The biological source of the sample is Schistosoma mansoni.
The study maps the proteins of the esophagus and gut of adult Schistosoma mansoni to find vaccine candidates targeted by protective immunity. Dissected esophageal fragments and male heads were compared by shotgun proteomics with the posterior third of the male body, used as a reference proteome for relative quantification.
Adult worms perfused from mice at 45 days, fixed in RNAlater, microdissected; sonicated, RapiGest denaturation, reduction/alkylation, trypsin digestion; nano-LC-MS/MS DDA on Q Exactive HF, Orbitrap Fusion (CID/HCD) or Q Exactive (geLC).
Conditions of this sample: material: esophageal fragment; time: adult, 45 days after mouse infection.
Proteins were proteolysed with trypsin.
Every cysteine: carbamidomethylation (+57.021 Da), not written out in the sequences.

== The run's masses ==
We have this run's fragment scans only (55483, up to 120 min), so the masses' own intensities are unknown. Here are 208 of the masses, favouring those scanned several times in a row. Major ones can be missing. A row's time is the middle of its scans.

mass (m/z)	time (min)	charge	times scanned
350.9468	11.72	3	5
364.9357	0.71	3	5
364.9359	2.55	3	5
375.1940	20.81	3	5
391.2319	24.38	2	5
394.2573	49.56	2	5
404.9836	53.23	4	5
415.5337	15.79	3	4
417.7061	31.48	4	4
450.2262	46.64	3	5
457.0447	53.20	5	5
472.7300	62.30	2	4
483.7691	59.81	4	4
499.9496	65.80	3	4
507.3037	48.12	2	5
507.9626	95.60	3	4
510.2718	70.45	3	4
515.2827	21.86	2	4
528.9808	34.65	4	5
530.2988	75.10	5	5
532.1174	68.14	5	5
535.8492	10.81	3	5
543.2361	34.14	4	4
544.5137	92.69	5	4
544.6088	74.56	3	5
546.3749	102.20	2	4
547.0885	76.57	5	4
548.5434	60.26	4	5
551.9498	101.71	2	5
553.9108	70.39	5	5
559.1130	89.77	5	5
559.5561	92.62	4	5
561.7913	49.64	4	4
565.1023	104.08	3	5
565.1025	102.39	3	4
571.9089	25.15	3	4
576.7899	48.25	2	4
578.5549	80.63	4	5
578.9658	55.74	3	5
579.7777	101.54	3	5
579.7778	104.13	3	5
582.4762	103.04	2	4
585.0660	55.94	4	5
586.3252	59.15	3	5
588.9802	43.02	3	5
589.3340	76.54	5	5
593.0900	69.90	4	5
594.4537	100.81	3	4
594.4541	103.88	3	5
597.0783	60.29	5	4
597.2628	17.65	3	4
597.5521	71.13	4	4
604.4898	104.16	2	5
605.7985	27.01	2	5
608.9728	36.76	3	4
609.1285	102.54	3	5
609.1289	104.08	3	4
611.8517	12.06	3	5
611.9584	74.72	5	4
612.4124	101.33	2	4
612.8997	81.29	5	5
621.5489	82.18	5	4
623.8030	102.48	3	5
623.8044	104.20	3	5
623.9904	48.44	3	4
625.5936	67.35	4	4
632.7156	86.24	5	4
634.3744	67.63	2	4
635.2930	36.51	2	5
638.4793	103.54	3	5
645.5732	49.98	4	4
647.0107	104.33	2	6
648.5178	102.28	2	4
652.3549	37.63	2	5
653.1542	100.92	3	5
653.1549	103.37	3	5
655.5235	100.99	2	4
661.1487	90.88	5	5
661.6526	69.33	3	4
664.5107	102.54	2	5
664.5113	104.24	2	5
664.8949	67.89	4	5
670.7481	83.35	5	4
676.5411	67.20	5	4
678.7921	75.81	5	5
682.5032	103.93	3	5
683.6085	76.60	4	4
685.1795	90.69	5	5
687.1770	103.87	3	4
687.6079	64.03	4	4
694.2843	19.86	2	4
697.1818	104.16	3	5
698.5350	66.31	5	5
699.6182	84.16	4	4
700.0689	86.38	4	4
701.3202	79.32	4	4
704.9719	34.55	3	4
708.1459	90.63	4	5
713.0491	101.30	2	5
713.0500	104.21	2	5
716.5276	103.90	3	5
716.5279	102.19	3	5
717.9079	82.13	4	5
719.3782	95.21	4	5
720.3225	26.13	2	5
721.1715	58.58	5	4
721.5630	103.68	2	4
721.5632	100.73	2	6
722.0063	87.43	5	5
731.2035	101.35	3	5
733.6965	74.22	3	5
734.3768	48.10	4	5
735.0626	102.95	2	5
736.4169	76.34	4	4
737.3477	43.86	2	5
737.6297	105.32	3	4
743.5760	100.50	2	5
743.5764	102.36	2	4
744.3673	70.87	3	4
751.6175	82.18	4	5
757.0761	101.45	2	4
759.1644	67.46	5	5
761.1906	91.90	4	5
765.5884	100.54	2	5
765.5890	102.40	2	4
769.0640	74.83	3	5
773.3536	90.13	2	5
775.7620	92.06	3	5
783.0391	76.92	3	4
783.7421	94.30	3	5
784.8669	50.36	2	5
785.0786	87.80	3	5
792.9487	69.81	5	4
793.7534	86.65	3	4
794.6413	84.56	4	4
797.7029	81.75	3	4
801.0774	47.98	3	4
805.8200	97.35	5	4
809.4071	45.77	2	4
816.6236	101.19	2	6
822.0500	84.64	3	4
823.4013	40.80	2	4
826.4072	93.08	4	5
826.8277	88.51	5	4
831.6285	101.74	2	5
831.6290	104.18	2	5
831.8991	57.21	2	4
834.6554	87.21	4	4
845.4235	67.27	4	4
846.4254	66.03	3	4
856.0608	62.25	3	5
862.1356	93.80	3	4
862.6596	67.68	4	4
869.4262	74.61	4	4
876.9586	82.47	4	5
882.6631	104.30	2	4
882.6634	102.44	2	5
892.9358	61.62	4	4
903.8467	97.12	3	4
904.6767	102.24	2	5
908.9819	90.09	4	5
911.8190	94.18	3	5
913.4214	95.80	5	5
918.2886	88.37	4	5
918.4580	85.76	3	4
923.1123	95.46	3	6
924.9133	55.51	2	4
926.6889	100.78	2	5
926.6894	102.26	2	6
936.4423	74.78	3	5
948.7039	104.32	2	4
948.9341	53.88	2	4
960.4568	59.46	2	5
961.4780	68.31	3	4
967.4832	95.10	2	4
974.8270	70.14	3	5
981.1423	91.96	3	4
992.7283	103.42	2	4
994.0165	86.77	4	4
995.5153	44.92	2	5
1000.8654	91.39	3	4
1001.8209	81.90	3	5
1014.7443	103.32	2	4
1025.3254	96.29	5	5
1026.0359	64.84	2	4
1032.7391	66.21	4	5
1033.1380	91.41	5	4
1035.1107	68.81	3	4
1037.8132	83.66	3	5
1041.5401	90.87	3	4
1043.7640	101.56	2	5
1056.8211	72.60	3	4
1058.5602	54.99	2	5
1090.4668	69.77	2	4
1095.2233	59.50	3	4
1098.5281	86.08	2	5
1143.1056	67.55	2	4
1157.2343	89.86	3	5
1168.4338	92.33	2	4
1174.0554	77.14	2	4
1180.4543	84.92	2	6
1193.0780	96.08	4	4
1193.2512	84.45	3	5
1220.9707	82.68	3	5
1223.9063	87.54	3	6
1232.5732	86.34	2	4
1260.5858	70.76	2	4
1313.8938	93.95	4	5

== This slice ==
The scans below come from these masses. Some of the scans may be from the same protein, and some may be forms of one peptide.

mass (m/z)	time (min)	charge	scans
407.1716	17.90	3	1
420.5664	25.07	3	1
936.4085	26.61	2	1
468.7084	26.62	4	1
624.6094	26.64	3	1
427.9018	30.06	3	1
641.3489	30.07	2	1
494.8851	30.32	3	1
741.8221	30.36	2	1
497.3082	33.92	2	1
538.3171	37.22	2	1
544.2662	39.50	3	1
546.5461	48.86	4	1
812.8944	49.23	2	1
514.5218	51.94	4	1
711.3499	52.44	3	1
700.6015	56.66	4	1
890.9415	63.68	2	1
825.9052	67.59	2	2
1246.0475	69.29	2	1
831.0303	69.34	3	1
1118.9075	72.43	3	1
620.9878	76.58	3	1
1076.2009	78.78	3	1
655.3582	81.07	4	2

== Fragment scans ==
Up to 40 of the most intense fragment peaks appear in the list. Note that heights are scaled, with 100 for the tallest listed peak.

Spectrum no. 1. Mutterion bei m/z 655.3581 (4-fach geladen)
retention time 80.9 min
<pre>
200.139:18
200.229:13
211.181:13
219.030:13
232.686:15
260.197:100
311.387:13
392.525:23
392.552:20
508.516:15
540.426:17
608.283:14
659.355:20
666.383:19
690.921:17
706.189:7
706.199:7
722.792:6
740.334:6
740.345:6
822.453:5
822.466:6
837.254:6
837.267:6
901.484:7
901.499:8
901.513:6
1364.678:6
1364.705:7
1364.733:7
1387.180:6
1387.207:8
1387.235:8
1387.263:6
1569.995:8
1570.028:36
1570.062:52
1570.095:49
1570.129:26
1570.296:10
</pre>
Assignment: KSAQMLLQLLHNAFSNGVYKDIK 0.60; else something else 0.40
From: Large ribosomal subunit protein uL22 (G4VMA5), if the peptide is right
Annotation: 260.197 (y2) | 659.355 (b6) | 666.383 (y5) | 822.466 (y7)

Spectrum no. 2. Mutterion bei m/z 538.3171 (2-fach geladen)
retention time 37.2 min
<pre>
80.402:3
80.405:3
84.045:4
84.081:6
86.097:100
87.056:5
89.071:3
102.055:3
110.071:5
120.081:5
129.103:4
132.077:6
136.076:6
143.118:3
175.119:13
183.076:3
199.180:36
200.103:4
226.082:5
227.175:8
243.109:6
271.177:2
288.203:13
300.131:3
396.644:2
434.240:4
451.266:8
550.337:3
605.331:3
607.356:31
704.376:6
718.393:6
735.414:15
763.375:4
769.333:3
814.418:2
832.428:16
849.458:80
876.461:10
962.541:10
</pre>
Assignment: IINQGVYIR 0.99
From: Ecto-phosphodiesterase (PDE, C4QCZ2)
Annotation: 86.097 (imm. L/I) | 849.458 (y7) | 199.180 (a2) | 607.356 (y5) | 832.428 (y7-NH3) | 735.414 (y6) | 288.203 (y2) | 175.119 (y1) | 962.541 (y8) | 451.266 (y3) | 227.175 (b2) | 243.109 (int. NQ) | 718.393 (y6-NH3) | 136.076 (imm. Y) | 87.056 (imm. N) | 84.045 (imm. Q-NH3) | 434.240 (y3-NH3) | 300.131 (int. NQG) | 550.337 (y4) | 271.177 (y2-NH3)

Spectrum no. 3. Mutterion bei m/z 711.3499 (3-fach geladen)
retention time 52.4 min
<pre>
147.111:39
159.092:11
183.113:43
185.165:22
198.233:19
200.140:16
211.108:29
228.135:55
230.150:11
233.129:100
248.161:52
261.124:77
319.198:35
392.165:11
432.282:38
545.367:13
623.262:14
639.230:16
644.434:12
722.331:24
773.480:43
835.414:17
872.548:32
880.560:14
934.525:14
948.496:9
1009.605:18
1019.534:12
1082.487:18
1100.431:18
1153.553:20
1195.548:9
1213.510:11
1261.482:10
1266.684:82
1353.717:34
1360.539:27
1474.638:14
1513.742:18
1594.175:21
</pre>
Assignment: INPYMCSPCHVEVILATK 0.99
From: Large ribosomal subunit protein uL22 (G4VMA5)
Annotation: 233.129 (int. PY-CO) | 1266.684 (y11) | 261.124 (int. PY) | 228.135 (b2) | 248.161 (y2) | 773.480 (y7) | 147.111 (y1) | 432.282 (y4) | 319.198 (y3) | 1353.717 (y12) | 872.548 (y8) | 211.108 (b2-NH3) | 722.331 (int. PCHVEV) | 1513.742 (y13) | 1009.605 (y9) | 639.230 (int. PYMCS) | 200.140 (a2) | 623.262 (int. PCHVE) | 545.367 (y5) | 644.434 (y6) | 392.165 (int. PYM) | 230.150 (y2-H2O)

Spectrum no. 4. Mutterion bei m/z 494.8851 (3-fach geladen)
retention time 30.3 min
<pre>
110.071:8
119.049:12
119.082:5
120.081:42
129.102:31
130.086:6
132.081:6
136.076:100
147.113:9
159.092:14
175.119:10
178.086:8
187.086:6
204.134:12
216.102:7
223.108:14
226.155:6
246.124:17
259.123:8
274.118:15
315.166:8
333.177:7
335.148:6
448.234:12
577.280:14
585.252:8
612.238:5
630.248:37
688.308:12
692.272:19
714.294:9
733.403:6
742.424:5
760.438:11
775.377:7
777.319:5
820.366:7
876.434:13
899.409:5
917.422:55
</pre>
Assignment: YSWEPKDEDEGK 0.99
From: Large ribosomal subunit protein uL22 (G4VMA5)
Annotation: 136.076 (imm. Y) | 917.422 (y8) | 129.102 (y1-H2O) | 692.272 (y6) | 246.124 (int. SW-CO) | 274.118 (int. SW) | 223.108 (a2) | 159.092 (imm. W) | 204.134 (y2) | 714.294 (int. PKDEDE) | 147.113 (y1) | 585.252 (int. PKDED) | 315.166 (y3-H2O) | 820.366 (y7) | 333.177 (y3) | 226.155 (int. PK) | 130.086 (y1-NH3) | 899.409 (y8-H2O)

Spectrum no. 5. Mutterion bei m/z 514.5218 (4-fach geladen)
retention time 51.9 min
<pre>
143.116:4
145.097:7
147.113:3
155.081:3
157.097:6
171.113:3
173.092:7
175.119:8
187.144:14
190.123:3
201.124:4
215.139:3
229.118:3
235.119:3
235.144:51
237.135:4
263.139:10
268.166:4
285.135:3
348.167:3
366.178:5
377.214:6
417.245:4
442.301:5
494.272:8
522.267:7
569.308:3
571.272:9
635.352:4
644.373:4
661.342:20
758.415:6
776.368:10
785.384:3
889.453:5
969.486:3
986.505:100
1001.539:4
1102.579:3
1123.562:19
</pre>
Assignment: YVATLGVEVHPLDFHTTR 0.90
From: GTP-binding nuclear protein (G4V793)
Annotation: 986.505 (y8) | 235.144 (a2) | 661.342 (y5) | 1123.562 (y9) | 187.144 (int. TL-CO) | 776.368 (y6) | 263.139 (b2) | 175.119 (y1) | 173.092 (int. AT) | 145.097 (int. AT-CO) | 157.097 (int. GV) | 377.214 (y3) | 889.453 (y7) | 366.178 (int. EVH) | 201.124 (int. VE-CO) | 237.135 (int. VH) | 143.116 (int. VA-CO) | 229.118 (int. VE) | 969.486 (y8-NH3) | 215.139 (int. TL) | 155.081 (int. AT-H2O) | 235.119 (int. HP) | 348.167 (int. EVH-H2O) | 171.113 (int. VA) | 285.135 (int. FH)

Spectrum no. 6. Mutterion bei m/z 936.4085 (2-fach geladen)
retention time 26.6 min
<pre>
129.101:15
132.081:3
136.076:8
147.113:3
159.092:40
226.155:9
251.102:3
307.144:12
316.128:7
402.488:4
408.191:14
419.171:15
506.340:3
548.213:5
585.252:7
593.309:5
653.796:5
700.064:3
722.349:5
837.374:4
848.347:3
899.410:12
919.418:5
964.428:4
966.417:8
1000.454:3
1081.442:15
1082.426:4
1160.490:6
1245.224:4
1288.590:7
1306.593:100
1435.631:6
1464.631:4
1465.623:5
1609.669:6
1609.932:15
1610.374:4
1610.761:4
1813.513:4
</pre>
Against scan 4, the neutral mass is about 389.17 Da heavier. Recurring here: that scan's y1. Moved by the same mass: that scan's y2 to 593.309 (y5 here), y3 to 722.349 (y6 here), y6 to 1081.442 (y9 here), y8 to 1306.593 (y11 here).
Assignment: YSWEPKDEDEGKTCK 0.99
From: Large ribosomal subunit protein uL22 (G4VMA5)
Annotation: 1306.593 (y11) | 159.092 (imm. W) | 1081.442 (y9) | 129.101 (y1-H2O) | 419.171 (b3-H2O) | 408.191 (y3) | 307.144 (y2) | 226.155 (int. PK) | 136.076 (imm. Y) | 966.417 (y8) | 585.252 (int. PKDED) | 316.128 (int. WE) | 1288.590 (y11-H2O) | 1435.631 (y12) | 653.796 (y11(2+)) | 722.349 (y6) | 593.309 (y5) | 548.213 (b4-H2O) | 1465.623 (b12 M+1) | 1464.631 (b12) | 837.374 (y7) | 251.102 (b2) | 147.113 (y1)

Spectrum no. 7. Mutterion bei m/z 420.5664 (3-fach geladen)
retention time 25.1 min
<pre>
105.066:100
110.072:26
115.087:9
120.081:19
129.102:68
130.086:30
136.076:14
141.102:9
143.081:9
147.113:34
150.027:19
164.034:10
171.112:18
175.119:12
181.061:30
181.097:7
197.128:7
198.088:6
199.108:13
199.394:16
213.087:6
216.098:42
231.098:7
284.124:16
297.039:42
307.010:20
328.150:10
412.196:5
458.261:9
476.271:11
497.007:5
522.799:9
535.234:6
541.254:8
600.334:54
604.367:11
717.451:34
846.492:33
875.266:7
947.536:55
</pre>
Assignment: SQPTELKESIK 0.99
From: Ecto-phosphodiesterase (PDE, C4QCZ2)
Annotation: 129.102 (y1-H2O) | 947.536 (y8) | 216.098 (b2) | 147.113 (y1) | 717.451 (y6) | 846.492 (y7) | 130.086 (y1-NH3) | 476.271 (y4) | 604.367 (y5) | 328.150 (int. PTE) | 522.799 (y9(2+)) | 458.261 (y4-H2O) | 198.088 (b2-H2O)

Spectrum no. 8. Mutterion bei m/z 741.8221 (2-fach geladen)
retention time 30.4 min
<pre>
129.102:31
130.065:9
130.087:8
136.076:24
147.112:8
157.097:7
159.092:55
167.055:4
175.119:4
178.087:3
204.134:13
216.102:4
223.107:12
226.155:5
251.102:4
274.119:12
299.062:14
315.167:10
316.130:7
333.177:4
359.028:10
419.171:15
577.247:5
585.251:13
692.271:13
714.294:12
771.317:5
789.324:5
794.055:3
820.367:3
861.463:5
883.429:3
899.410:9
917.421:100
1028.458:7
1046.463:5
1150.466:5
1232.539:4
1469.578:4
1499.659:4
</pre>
Same neutral mass as scan 4, at another charge and at about the same time. Recurring here: scan 4's y1, y2, y3, y6, y7 and y8.
Assignment: YSWEPKDEDEGK 0.99
From: Large ribosomal subunit protein uL22 (G4VMA5)
Annotation: 917.421 (y8) | 159.092 (imm. W) | 129.102 (y1-H2O) | 136.076 (imm. Y) | 419.171 (b3-H2O) | 585.251 (int. PKDED) | 204.134 (y2) | 692.271 (y6) | 274.119 (int. SW) | 714.294 (int. PKDEDE) | 223.107 (a2) | 315.167 (y3-H2O) | 899.410 (y8-H2O) | 147.112 (y1) | 130.087 (y1-NH3) | 1028.458 (y9-H2O) | 316.130 (int. WE) | 1046.463 (y9) | 1150.466 (b9) | 577.247 (y5) | 226.155 (int. PK) | 1232.539 (y10) | 333.177 (y3) | 251.102 (b2) | 820.367 (y7)

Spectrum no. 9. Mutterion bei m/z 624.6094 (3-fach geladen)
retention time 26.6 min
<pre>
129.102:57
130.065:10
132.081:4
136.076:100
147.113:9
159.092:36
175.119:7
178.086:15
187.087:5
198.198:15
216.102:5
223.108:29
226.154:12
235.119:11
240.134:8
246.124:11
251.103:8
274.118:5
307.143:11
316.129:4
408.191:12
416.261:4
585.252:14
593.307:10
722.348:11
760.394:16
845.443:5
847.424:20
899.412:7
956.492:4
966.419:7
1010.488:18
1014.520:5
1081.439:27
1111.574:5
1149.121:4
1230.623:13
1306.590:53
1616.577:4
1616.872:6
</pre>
Same neutral mass as scan 6, at another charge and at about the same time. The peaks in common include that scan's y1, y2, y3, y5, y6, y8, y9 and y11.
Assignment: YSWEPKDEDEGKTCK 0.99
From: Large ribosomal subunit protein uL22 (G4VMA5)
Annotation: 136.076 (imm. Y) | 129.102 (y1-H2O) | 1306.590 (y11) | 159.092 (imm. W) | 223.108 (a2) | 1081.439 (y9) | 585.252 (int. PKDED) | 408.191 (y3) | 226.154 (int. PK) | 246.124 (int. SW-CO) | 722.348 (y6) | 307.143 (y2) | 593.307 (y5) | 147.113 (y1) | 251.103 (b2) | 966.419 (y8) | 274.118 (int. SW) | 316.129 (int. WE)

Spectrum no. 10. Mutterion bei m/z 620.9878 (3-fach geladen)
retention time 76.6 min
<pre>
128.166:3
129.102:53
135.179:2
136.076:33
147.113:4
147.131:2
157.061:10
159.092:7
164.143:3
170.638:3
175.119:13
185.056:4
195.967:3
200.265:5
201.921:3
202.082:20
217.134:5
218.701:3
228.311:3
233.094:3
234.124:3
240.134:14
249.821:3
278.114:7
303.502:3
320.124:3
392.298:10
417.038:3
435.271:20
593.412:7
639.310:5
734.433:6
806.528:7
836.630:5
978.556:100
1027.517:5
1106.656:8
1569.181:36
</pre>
Assignment: SNYNFEKPFLWLFR 0.90
From: GTP-binding nuclear protein (G4V793)
Annotation: 978.556 (y7) | 136.076 (imm. Y) | 202.082 (b2) | 435.271 (y3) | 175.119 (y1) | 1106.656 (y8) | 159.092 (imm. W) | 278.114 (int. NY) | 734.433 (y5) | 185.056 (b2-NH3)

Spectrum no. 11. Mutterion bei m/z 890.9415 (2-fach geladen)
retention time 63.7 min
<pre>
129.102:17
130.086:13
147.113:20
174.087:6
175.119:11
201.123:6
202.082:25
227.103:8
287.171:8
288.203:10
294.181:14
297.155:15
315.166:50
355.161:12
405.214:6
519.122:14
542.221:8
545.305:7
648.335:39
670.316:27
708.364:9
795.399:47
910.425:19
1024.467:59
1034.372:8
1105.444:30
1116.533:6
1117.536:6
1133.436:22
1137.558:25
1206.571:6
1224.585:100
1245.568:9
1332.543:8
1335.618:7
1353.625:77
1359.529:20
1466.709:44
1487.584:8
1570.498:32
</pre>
Assignment: NSLLESLNDSYQEIR 0.99
From: Putative rab6-interacting protein 2 (ERC protein 1) (A0A3Q0KGI4)
Annotation: 1224.585 (y10) | 1353.625 (y11) | 1024.467 (y8) | 315.166 (b3) | 795.399 (y6) | 1466.709 (y12) | 1137.558 (y9) | 202.082 (b2) | 910.425 (y7) | 297.155 (b3-H2O) | 175.119 (y1) | 288.203 (y2) | 708.364 (y5) | 287.171 (a3) | 1335.618 (y11-H2O) | 545.305 (y4) | 174.087 (a2) | 201.123 (int. SL) | 1206.571 (y10-H2O)

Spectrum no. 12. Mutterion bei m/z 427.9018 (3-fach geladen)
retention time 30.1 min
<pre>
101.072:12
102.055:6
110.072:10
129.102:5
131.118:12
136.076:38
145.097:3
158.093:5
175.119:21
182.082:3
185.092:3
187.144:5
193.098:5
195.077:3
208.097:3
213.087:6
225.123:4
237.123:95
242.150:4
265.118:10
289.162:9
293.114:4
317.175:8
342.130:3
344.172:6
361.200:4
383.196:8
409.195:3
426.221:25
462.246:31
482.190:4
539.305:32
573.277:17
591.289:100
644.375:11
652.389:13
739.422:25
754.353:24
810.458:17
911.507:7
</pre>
Assignment: LQETASILHNR 0.99
From: Putative rab6-interacting protein 2 (ERC protein 1) (A0A3Q0KGI4)
Annotation: 539.305 (y4) | 426.221 (y3) | 739.422 (y6) | 175.119 (y1) | 810.458 (y7) | 652.389 (y5) | 101.072 (imm. Q) | 110.072 (imm. H) | 289.162 (y2) | 911.507 (y8) | 102.055 (imm. E) | 158.093 (y1-NH3) | 242.150 (b2) | 225.123 (b2-NH3) | 409.195 (y3-NH3)

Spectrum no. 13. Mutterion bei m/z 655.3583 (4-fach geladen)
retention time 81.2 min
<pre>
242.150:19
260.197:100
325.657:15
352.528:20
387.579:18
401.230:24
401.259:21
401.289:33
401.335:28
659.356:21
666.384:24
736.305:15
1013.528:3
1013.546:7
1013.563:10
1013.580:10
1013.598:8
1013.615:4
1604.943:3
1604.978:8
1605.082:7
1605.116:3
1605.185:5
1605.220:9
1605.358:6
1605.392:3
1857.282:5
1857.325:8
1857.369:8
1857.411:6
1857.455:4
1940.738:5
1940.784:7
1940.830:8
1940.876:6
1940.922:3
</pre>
Assignment: KSAQMLLQLLHNAFSNGVYKDIK 0.60; else something else 0.40
From: Large ribosomal subunit protein uL22 (G4VMA5), if the peptide is right
Annotation: 260.197 (y2) | 666.384 (y5) | 659.356 (b6) | 1013.580 (b9)

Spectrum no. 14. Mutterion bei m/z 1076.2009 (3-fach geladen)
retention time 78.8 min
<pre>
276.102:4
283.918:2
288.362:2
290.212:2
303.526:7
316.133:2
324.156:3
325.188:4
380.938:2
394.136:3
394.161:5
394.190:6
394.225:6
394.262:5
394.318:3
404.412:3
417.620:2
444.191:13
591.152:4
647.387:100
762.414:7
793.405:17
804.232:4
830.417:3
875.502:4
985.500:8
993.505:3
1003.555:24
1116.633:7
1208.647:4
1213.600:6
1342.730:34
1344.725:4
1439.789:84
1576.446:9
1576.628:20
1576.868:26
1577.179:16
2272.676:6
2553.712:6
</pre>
Assignment: LVGDPNLEFVEMPAM[Oxidation]QPPEIQIDPYLVR 0.40; else LVGDPNLEFVEM[Oxidation]PAMQPPEIQIDPYLVR 0.40; else LVGDPNLEFVEMP[Oxidation]AMQPPEIQIDPYLVR 0.10
Same sequence; the site is what is uncertain.
From: GTP-binding nuclear protein (G4V793)
Annotation under the best match: 647.387 (y5) | 1439.789 (y12) | 1342.730 (y11) | 1003.555 (y8) | 444.191 (int. PAM[Oxidation]Q) | 985.500 (b9) | 762.414 (y6) | 1116.633 (y9) | 1213.600 (b11) | 276.102 (int. M[Oxidation]Q) | 875.502 (y7) | 325.188 (int. PNL) | 324.156 (int. PPE) | 316.133 (int. PAM[Oxidation])

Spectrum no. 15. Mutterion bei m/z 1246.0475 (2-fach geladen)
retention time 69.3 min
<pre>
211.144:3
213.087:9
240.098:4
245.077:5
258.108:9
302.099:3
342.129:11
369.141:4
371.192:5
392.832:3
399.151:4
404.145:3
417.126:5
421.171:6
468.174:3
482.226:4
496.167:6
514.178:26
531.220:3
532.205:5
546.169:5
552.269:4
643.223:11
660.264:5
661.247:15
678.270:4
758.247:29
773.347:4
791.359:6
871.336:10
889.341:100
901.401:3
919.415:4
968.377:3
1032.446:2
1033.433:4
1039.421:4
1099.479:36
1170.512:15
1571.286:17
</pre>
Assignment: QYEQEIQMAAEAPLPDEGDEDL 0.90
From: GTP-binding nuclear protein (G4V793)
Annotation: 889.341 (y8) | 1099.479 (y10) | 514.178 (int. PDEGD) | 1170.512 (y11) | 661.247 (b5-NH3) | 643.223 (int. PDEGDE) | 342.129 (int. PDE) | 871.336 (y8-H2O) | 258.108 (int. EQ) | 213.087 (int. PD) | 421.171 (b3) | 791.359 (b6) | 245.077 (int. DE) | 532.205 (b4-NH3) | 371.192 (int. QEI) | 660.264 (b5-H2O) | 417.126 (int. DEGD) | 1033.433 (b8-NH3) | 773.347 (b6-H2O) | 552.269 (int. PLPDE) | 399.151 (int. PDEG) | 240.098 (int. EQ-H2O) | 919.415 (b7) | 678.270 (b5) | 211.144 (int. PL) | 901.401 (b7-H2O) | 302.099 (int. DEG) | 531.220 (b4-H2O) | 404.145 (b3-NH3) | 1032.446 (b8-H2O)

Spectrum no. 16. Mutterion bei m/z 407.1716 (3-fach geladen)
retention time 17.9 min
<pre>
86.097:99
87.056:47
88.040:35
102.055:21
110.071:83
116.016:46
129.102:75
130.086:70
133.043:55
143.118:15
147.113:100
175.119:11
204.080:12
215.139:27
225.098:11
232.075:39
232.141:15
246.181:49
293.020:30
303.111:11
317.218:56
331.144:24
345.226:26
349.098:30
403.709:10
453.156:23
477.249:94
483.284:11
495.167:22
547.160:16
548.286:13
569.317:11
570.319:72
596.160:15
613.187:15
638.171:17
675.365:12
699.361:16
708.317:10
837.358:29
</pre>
Assignment: NMHECACAVK 0.99
From: Large ribosomal subunit protein uL22 (G4VMA5)
Annotation: 147.113 (y1) | 477.249 (y4) | 110.071 (imm. H) | 129.102 (y1-H2O) | 130.086 (y1-NH3) | 317.218 (y3) | 133.043 (imm. C(cam)) | 246.181 (y2) | 87.056 (a1) | 232.075 (int. CA) | 837.358 (y7) | 331.144 (int. CAV) | 495.167 (b4-NH3) | 102.055 (imm. E) | 548.286 (y5) | 204.080 (int. CA-CO) | 303.111 (int. ACA) | 708.317 (y6)

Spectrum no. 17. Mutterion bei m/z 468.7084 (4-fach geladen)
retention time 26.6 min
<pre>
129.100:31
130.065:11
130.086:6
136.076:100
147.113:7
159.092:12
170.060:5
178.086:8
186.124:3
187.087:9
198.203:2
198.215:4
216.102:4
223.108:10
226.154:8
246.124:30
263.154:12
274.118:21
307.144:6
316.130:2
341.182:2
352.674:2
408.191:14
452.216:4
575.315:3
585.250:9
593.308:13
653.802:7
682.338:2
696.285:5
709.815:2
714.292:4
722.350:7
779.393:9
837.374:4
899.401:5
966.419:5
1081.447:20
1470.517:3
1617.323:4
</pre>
Same neutral mass as scan 9, in a different charge state and at about the same time. Recurring here: that scan's y1, y2, y3, y5, y6, y8 and y9.
Assignment: YSWEPKDEDEGKTCK 0.99
From: Large ribosomal subunit protein uL22 (G4VMA5)
Annotation: 136.076 (imm. Y) | 246.124 (int. SW-CO) | 274.118 (int. SW) | 1081.447 (y9) | 408.191 (y3) | 593.308 (y5) | 159.092 (imm. W) | 223.108 (a2) | 585.250 (int. PKDED) | 226.154 (int. PK) | 147.113 (y1) | 653.802 (y11(2+)) | 722.350 (y6) | 130.086 (y1-NH3) | 307.144 (y2) | 966.419 (y8) | 837.374 (y7) | 714.292 (int. PKDEDE) | 186.124 (int. GK) | 316.130 (int. WE) | 709.815 (y12-NH3(2+)) | 341.182 (int. PKD) | 352.674 (y6-H2O(2+))

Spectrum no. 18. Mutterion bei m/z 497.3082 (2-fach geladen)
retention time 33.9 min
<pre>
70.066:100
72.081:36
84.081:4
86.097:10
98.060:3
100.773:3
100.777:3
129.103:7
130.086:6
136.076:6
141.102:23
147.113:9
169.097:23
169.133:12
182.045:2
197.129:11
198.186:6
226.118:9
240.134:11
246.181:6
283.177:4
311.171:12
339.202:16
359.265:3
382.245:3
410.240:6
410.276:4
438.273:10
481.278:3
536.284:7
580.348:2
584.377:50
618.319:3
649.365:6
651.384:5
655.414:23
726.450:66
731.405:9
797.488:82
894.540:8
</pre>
Assignment: VPAAAPQLVK 0.99
From: Large ribosomal subunit protein uL22 (G4VMA5)
Annotation: 70.066 (imm. P) | 797.488 (y8) | 726.450 (y7) | 584.377 (y5) | 72.081 (imm. V) | 169.097 (int. PA) | 141.102 (int. PA-CO) | 655.414 (y6) | 339.202 (b4) | 169.133 (a2) | 311.171 (int. PAAA) | 240.134 (int. PAA) | 197.129 (b2) | 86.097 (imm. L/I) | 438.273 (int. PQLV) | 226.118 (int. PQ) | 731.405 (b8-NH3) | 147.113 (y1) | 894.540 (y9) | 129.103 (y1-H2O) | 536.284 (int. PAAAPQ) | 130.086 (y1-NH3) | 246.181 (y2) | 410.240 (b5) | 84.081 (imm. K-NH3) | 359.265 (y3) | 618.319 (b7-NH3) | 382.245 (a5)

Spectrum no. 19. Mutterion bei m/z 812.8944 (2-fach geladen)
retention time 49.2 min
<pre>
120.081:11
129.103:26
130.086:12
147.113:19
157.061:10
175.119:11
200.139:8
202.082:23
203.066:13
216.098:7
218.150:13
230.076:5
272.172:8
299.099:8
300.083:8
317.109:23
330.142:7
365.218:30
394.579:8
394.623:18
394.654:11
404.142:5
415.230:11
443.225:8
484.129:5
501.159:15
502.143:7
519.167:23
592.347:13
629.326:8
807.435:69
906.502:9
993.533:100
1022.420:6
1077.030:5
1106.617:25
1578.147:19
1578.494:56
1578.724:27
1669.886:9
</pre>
Assignment: SDNSDISVSQNIFAK 0.99
From: Putative frizzled (A0A3Q0KT77)
Annotation: 993.533 (y9) | 807.435 (y7) | 365.218 (y3) | 129.103 (y1-H2O) | 1106.617 (y10) | 202.082 (int. NS) | 519.167 (b5) | 317.109 (b3) | 147.113 (y1) | 501.159 (b5-H2O) | 592.347 (y5) | 218.150 (y2) | 203.066 (b2) | 130.086 (y1-NH3) | 120.081 (imm. F) | 906.502 (y8) | 299.099 (b3-H2O) | 443.225 (int. SQNI) | 300.083 (b3-NH3) | 200.139 (y2-H2O) | 330.142 (int. SQN) | 216.098 (int. SQ) | 502.143 (b5-NH3) | 230.076 (int. DN) | 404.142 (b4)

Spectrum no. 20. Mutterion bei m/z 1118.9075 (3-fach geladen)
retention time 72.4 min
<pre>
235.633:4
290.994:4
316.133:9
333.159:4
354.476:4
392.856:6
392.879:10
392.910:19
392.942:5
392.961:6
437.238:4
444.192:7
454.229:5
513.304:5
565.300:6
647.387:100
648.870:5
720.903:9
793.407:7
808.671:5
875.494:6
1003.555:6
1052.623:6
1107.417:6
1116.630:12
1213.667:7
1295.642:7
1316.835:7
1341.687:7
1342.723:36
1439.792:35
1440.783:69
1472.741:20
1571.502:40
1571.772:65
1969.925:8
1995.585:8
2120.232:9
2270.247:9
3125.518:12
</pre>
Assignment: KLVGDPNLEFVEMPAM[Oxidation]QPPEIQIDPYLVR 0.90
From: GTP-binding nuclear protein (G4V793)
Annotation: 647.387 (y5) | 1342.723 (y11) | 1439.792 (y12) | 1472.741 (b13) | 1116.630 (y9) | 316.133 (int. PAM[Oxidation]) | 1341.687 (b12) | 444.192 (int. PAM[Oxidation]Q) | 875.494 (y7) | 1003.555 (y8) | 565.300 (int. PPEIQ) | 454.229 (int. PNLE) | 513.304 (b5) | 437.238 (int. PPEI)

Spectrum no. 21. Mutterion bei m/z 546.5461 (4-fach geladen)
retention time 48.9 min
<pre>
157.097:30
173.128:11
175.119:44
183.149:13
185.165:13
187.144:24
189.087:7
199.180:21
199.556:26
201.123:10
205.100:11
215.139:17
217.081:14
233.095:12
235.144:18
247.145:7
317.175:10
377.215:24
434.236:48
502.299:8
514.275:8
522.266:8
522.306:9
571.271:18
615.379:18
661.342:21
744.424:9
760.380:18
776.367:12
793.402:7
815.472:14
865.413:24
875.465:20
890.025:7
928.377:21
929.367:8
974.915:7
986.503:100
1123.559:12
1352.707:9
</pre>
Relative to scan 5, the neutral mass is about 128.10 Da heavier. Recurring here: that scan's y1, y3, y5, y6, y8 and y9.
Assignment: KYVATLGVEVHPLDFHTTR 0.90
From: GTP-binding nuclear protein (G4V793)
Annotation: 986.503 (y8) | 175.119 (y1) | 377.215 (y3) | 661.342 (y5) | 815.472 (b8-NH3) | 776.367 (y6) | 1123.559 (y9) | 514.275 (y4)
Likely co-fragmented peptide: TDMELDVIR [z=2] - 217.081 (b2) | 502.299 (y4) | 615.379 (y5) | 744.424 (y6) | 875.465 (y7)

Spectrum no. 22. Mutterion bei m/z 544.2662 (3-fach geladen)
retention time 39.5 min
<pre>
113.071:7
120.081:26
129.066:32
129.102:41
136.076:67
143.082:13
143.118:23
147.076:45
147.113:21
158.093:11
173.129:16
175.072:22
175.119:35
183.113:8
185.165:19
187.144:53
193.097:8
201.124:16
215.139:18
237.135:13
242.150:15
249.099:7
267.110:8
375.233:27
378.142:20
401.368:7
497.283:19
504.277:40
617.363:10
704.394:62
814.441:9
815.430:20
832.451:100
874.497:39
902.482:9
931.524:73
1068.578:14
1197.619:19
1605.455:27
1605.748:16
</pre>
Assignment: SSMQEHVQSIESLR 0.99
From: Putative rab6-interacting protein 2 (ERC protein 1) (A0A3Q0KGI4)
Annotation: 832.451 (y7) | 931.524 (y8) | 704.394 (y6) | 147.076 (a2) | 504.277 (y4) | 175.119 (y1) | 375.233 (y3) | 175.072 (b2) | 815.430 (y7-NH3) | 1197.619 (y10) | 201.124 (int. SI) | 173.129 (int. SI-CO) | 1068.578 (y9) | 237.135 (int. HV) | 158.093 (y1-NH3) | 617.363 (y5) | 814.441 (y7-H2O) | 267.110 (int. EH) | 183.113 (int. SI-H2O) | 249.099 (int. EH-H2O)

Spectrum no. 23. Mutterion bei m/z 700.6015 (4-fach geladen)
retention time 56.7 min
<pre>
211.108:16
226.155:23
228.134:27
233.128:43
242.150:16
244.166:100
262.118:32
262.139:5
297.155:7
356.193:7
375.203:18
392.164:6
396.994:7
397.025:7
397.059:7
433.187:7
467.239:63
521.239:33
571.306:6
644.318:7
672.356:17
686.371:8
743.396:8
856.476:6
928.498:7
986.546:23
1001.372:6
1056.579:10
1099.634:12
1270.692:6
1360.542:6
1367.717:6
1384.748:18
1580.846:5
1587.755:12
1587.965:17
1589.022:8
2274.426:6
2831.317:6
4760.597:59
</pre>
Compared with scan 3, the neutral mass is about 667.35 Da heavier. The peaks in common include scan 3's b2. Moved by the same mass: scan 3's y3 to 986.546 (y9 here), y4 to 1099.634 (y10 here).
Assignment: INPYMCSPCHVEVILATKDDIVPK 0.60; else something else 0.40
From: Large ribosomal subunit protein uL22 (G4VMA5), if the peptide is right
Annotation: 244.166 (y2) | 228.134 (b2) | 226.155 (y2-H2O) | 986.546 (y9) | 211.108 (b2-NH3) | 1099.634 (y10) | 686.371 (y6) | 392.164 (int. PYM)

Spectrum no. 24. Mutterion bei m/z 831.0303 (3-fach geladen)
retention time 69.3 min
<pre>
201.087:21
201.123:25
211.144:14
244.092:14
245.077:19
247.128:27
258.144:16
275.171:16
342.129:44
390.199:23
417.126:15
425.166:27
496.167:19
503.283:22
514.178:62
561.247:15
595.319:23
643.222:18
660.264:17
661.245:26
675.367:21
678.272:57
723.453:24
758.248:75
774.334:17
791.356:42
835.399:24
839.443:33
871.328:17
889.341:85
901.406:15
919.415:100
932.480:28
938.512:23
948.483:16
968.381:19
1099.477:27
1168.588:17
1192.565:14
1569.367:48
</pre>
The same neutral mass as scan 15, at another charge and at about the same time. Shared peaks include that scan's b5, b6, b7, y8 and y10.
Assignment: QYEQEIQMAAEAPLPDEGDEDL 0.90
From: GTP-binding nuclear protein (G4V793)
Annotation: 919.415 (b7) | 889.341 (y8) | 514.178 (int. PDEGD) | 678.272 (b5) | 342.129 (int. PDE) | 791.356 (b6) | 247.128 (y2) | 1099.477 (y10) | 661.245 (b5-NH3) | 643.222 (int. PDEGDE) | 774.334 (b6-NH3) | 871.328 (y8-H2O) | 660.264 (b5-H2O) | 901.406 (b7-H2O) | 417.126 (int. DEGD)
Likely co-fragmented peptide: SLASHVMLVNDMNELCTALDQK [z=3] - 201.123 (b2) | 275.171 (y2) | 390.199 (y3) | 503.283 (y4) | 595.319 (b6) | 675.367 (y6) | 835.399 (y7) | 839.443 (b8) | 938.512 (b9) | 948.483 (y8)

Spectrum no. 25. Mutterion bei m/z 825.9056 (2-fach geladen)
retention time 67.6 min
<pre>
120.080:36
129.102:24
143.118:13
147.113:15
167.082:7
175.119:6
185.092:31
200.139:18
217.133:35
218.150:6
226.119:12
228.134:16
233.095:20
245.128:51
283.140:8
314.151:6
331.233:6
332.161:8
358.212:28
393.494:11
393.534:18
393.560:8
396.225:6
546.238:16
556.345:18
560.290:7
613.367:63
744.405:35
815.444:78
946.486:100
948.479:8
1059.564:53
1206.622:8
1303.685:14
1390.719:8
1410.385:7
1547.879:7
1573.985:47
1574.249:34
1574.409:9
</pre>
Assignment: EMSPFLMAMGPQIAK 0.99
From: Ecto-phosphodiesterase (PDE, C4QCZ2)
Annotation: 946.486 (y9) | 815.444 (y8) | 613.367 (y6) | 1059.564 (y10) | 245.128 (int. PF) | 120.080 (imm. F) | 744.405 (y7) | 217.133 (int. PF-CO) | 185.092 (int. SP) | 358.212 (int. PFL) | 129.102 (y1-H2O) | 233.095 (a2) | 200.139 (y2-H2O) | 556.345 (y5) | 147.113 (y1) | 1303.685 (y12) | 226.119 (int. PQ) | 332.161 (int. SPF) | 1206.622 (y11) | 283.140 (int. GPQ) | 1390.719 (y13) | 560.290 (int. PFLMA) | 167.082 (int. SP-H2O) | 218.150 (y2) | 314.151 (int. SPF-H2O) | 396.225 (int. GPQI) | 331.233 (y3)

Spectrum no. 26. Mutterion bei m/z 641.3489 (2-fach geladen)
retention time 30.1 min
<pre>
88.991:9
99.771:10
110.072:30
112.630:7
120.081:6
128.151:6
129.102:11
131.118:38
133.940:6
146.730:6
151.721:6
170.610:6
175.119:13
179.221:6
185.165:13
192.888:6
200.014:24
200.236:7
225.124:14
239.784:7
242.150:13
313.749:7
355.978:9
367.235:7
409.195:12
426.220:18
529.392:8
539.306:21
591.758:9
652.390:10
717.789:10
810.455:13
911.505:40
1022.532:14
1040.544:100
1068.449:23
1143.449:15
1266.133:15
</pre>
Same neutral mass as scan 12, in a different charge state and at about the same time. Shared peaks include scan 12's b2, y1, y3, y4, y5, y7 and y8.
Assignment: LQETASILHNR 0.99
From: Putative rab6-interacting protein 2 (ERC protein 1) (A0A3Q0KGI4)
Annotation: 1040.544 (y9) | 911.505 (y8) | 110.072 (imm. H) | 539.306 (y4) | 426.220 (y3) | 225.124 (b2-NH3) | 1022.532 (y9-H2O) | 175.119 (y1) | 242.150 (b2) | 810.455 (y7) | 409.195 (y3-NH3) | 652.390 (y5)

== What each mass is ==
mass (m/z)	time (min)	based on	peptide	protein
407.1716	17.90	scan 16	NMHECACAVK	Large ribosomal subunit protein uL22 (G4VMA5)
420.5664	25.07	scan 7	SQPTELKESIK	PDE
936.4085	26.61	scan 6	YSWEPKDEDEGKTCK	Large ribosomal subunit protein uL22 (G4VMA5)
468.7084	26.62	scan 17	YSWEPKDEDEGKTCK	Large ribosomal subunit protein uL22 (G4VMA5)
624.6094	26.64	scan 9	YSWEPKDEDEGKTCK	Large ribosomal subunit protein uL22 (G4VMA5)
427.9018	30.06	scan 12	LQETASILHNR	Putative rab6-interacting protein 2 (ERC protein 1) (A0A3Q0KGI4)
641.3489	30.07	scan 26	LQETASILHNR	Putative rab6-interacting protein 2 (ERC protein 1) (A0A3Q0KGI4)
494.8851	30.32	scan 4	YSWEPKDEDEGK	Large ribosomal subunit protein uL22 (G4VMA5)
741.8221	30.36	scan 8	YSWEPKDEDEGK	Large ribosomal subunit protein uL22 (G4VMA5)
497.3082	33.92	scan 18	VPAAAPQLVK	Large ribosomal subunit protein uL22 (G4VMA5)
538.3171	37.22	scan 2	IINQGVYIR	PDE
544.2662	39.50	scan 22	SSMQEHVQSIESLR	Putative rab6-interacting protein 2 (ERC protein 1) (A0A3Q0KGI4)
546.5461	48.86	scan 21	KYVATLGVEVHPLDFHTTR	GTP-binding nuclear protein (G4V793)
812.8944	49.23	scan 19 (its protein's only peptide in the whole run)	SDNSDISVSQNIFAK	Putative frizzled (A0A3Q0KT77) (rests on one peptide)
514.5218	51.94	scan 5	YVATLGVEVHPLDFHTTR	GTP-binding nuclear protein (G4V793)
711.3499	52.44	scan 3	INPYMCSPCHVEVILATK	Large ribosomal subunit protein uL22 (G4VMA5)
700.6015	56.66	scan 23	INPYMCSPCHVEVILATKDDIVPK (uncertain)	Large ribosomal subunit protein uL22 (G4VMA5), if the peptide is right
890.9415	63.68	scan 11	NSLLESLNDSYQEIR	Putative rab6-interacting protein 2 (ERC protein 1) (A0A3Q0KGI4)
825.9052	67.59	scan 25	EMSPFLMAMGPQIAK	PDE
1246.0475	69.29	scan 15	QYEQEIQMAAEAPLPDEGDEDL	GTP-binding nuclear protein (G4V793)
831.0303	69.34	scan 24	QYEQEIQMAAEAPLPDEGDEDL	GTP-binding nuclear protein (G4V793)
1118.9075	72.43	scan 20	KLVGDPNLEFVEMPAM[Oxidation]QPPEIQIDPYLVR	GTP-binding nuclear protein (G4V793)
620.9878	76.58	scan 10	SNYNFEKPFLWLFR	GTP-binding nuclear protein (G4V793)
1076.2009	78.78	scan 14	LVGDPNLEFVEMPAM[Oxidation]QPPEIQIDPYLVR (site uncertain)	GTP-binding nuclear protein (G4V793)
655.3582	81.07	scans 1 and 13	KSAQMLLQLLHNAFSNGVYKDIK (uncertain)	Large ribosomal subunit protein uL22 (G4VMA5), if the peptide is right

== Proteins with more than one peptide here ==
- Scans 2, 7 and 25: 3 peptides of Ecto-phosphodiesterase (PDE, C4QCZ2). These scans cover residues 68-76 and 370-395 of its 458 residues.
- Scans 3, 4, 6, 8, 9, 16, 17 and 18: 5 peptides of Large ribosomal subunit protein uL22 (G4VMA5). These scans cover residues 4-18, 30-39, 141-158 and 165-174 of its 193 residues. Scans 1, 13 and 23 may belong here too.
- Scans 5, 10, 14, 15, 20, 21 and 24: 6 peptides of GTP-binding nuclear protein (G4V793). These scans cover residues 37-55 and 152-216 of its 216 residues.
- Scans 11, 12, 22 and 26: 3 peptides of Putative rab6-interacting protein 2 (ERC protein 1) (A0A3Q0KGI4). These scans cover residues 138-151, 176-190 and 213-223 of its 517 residues.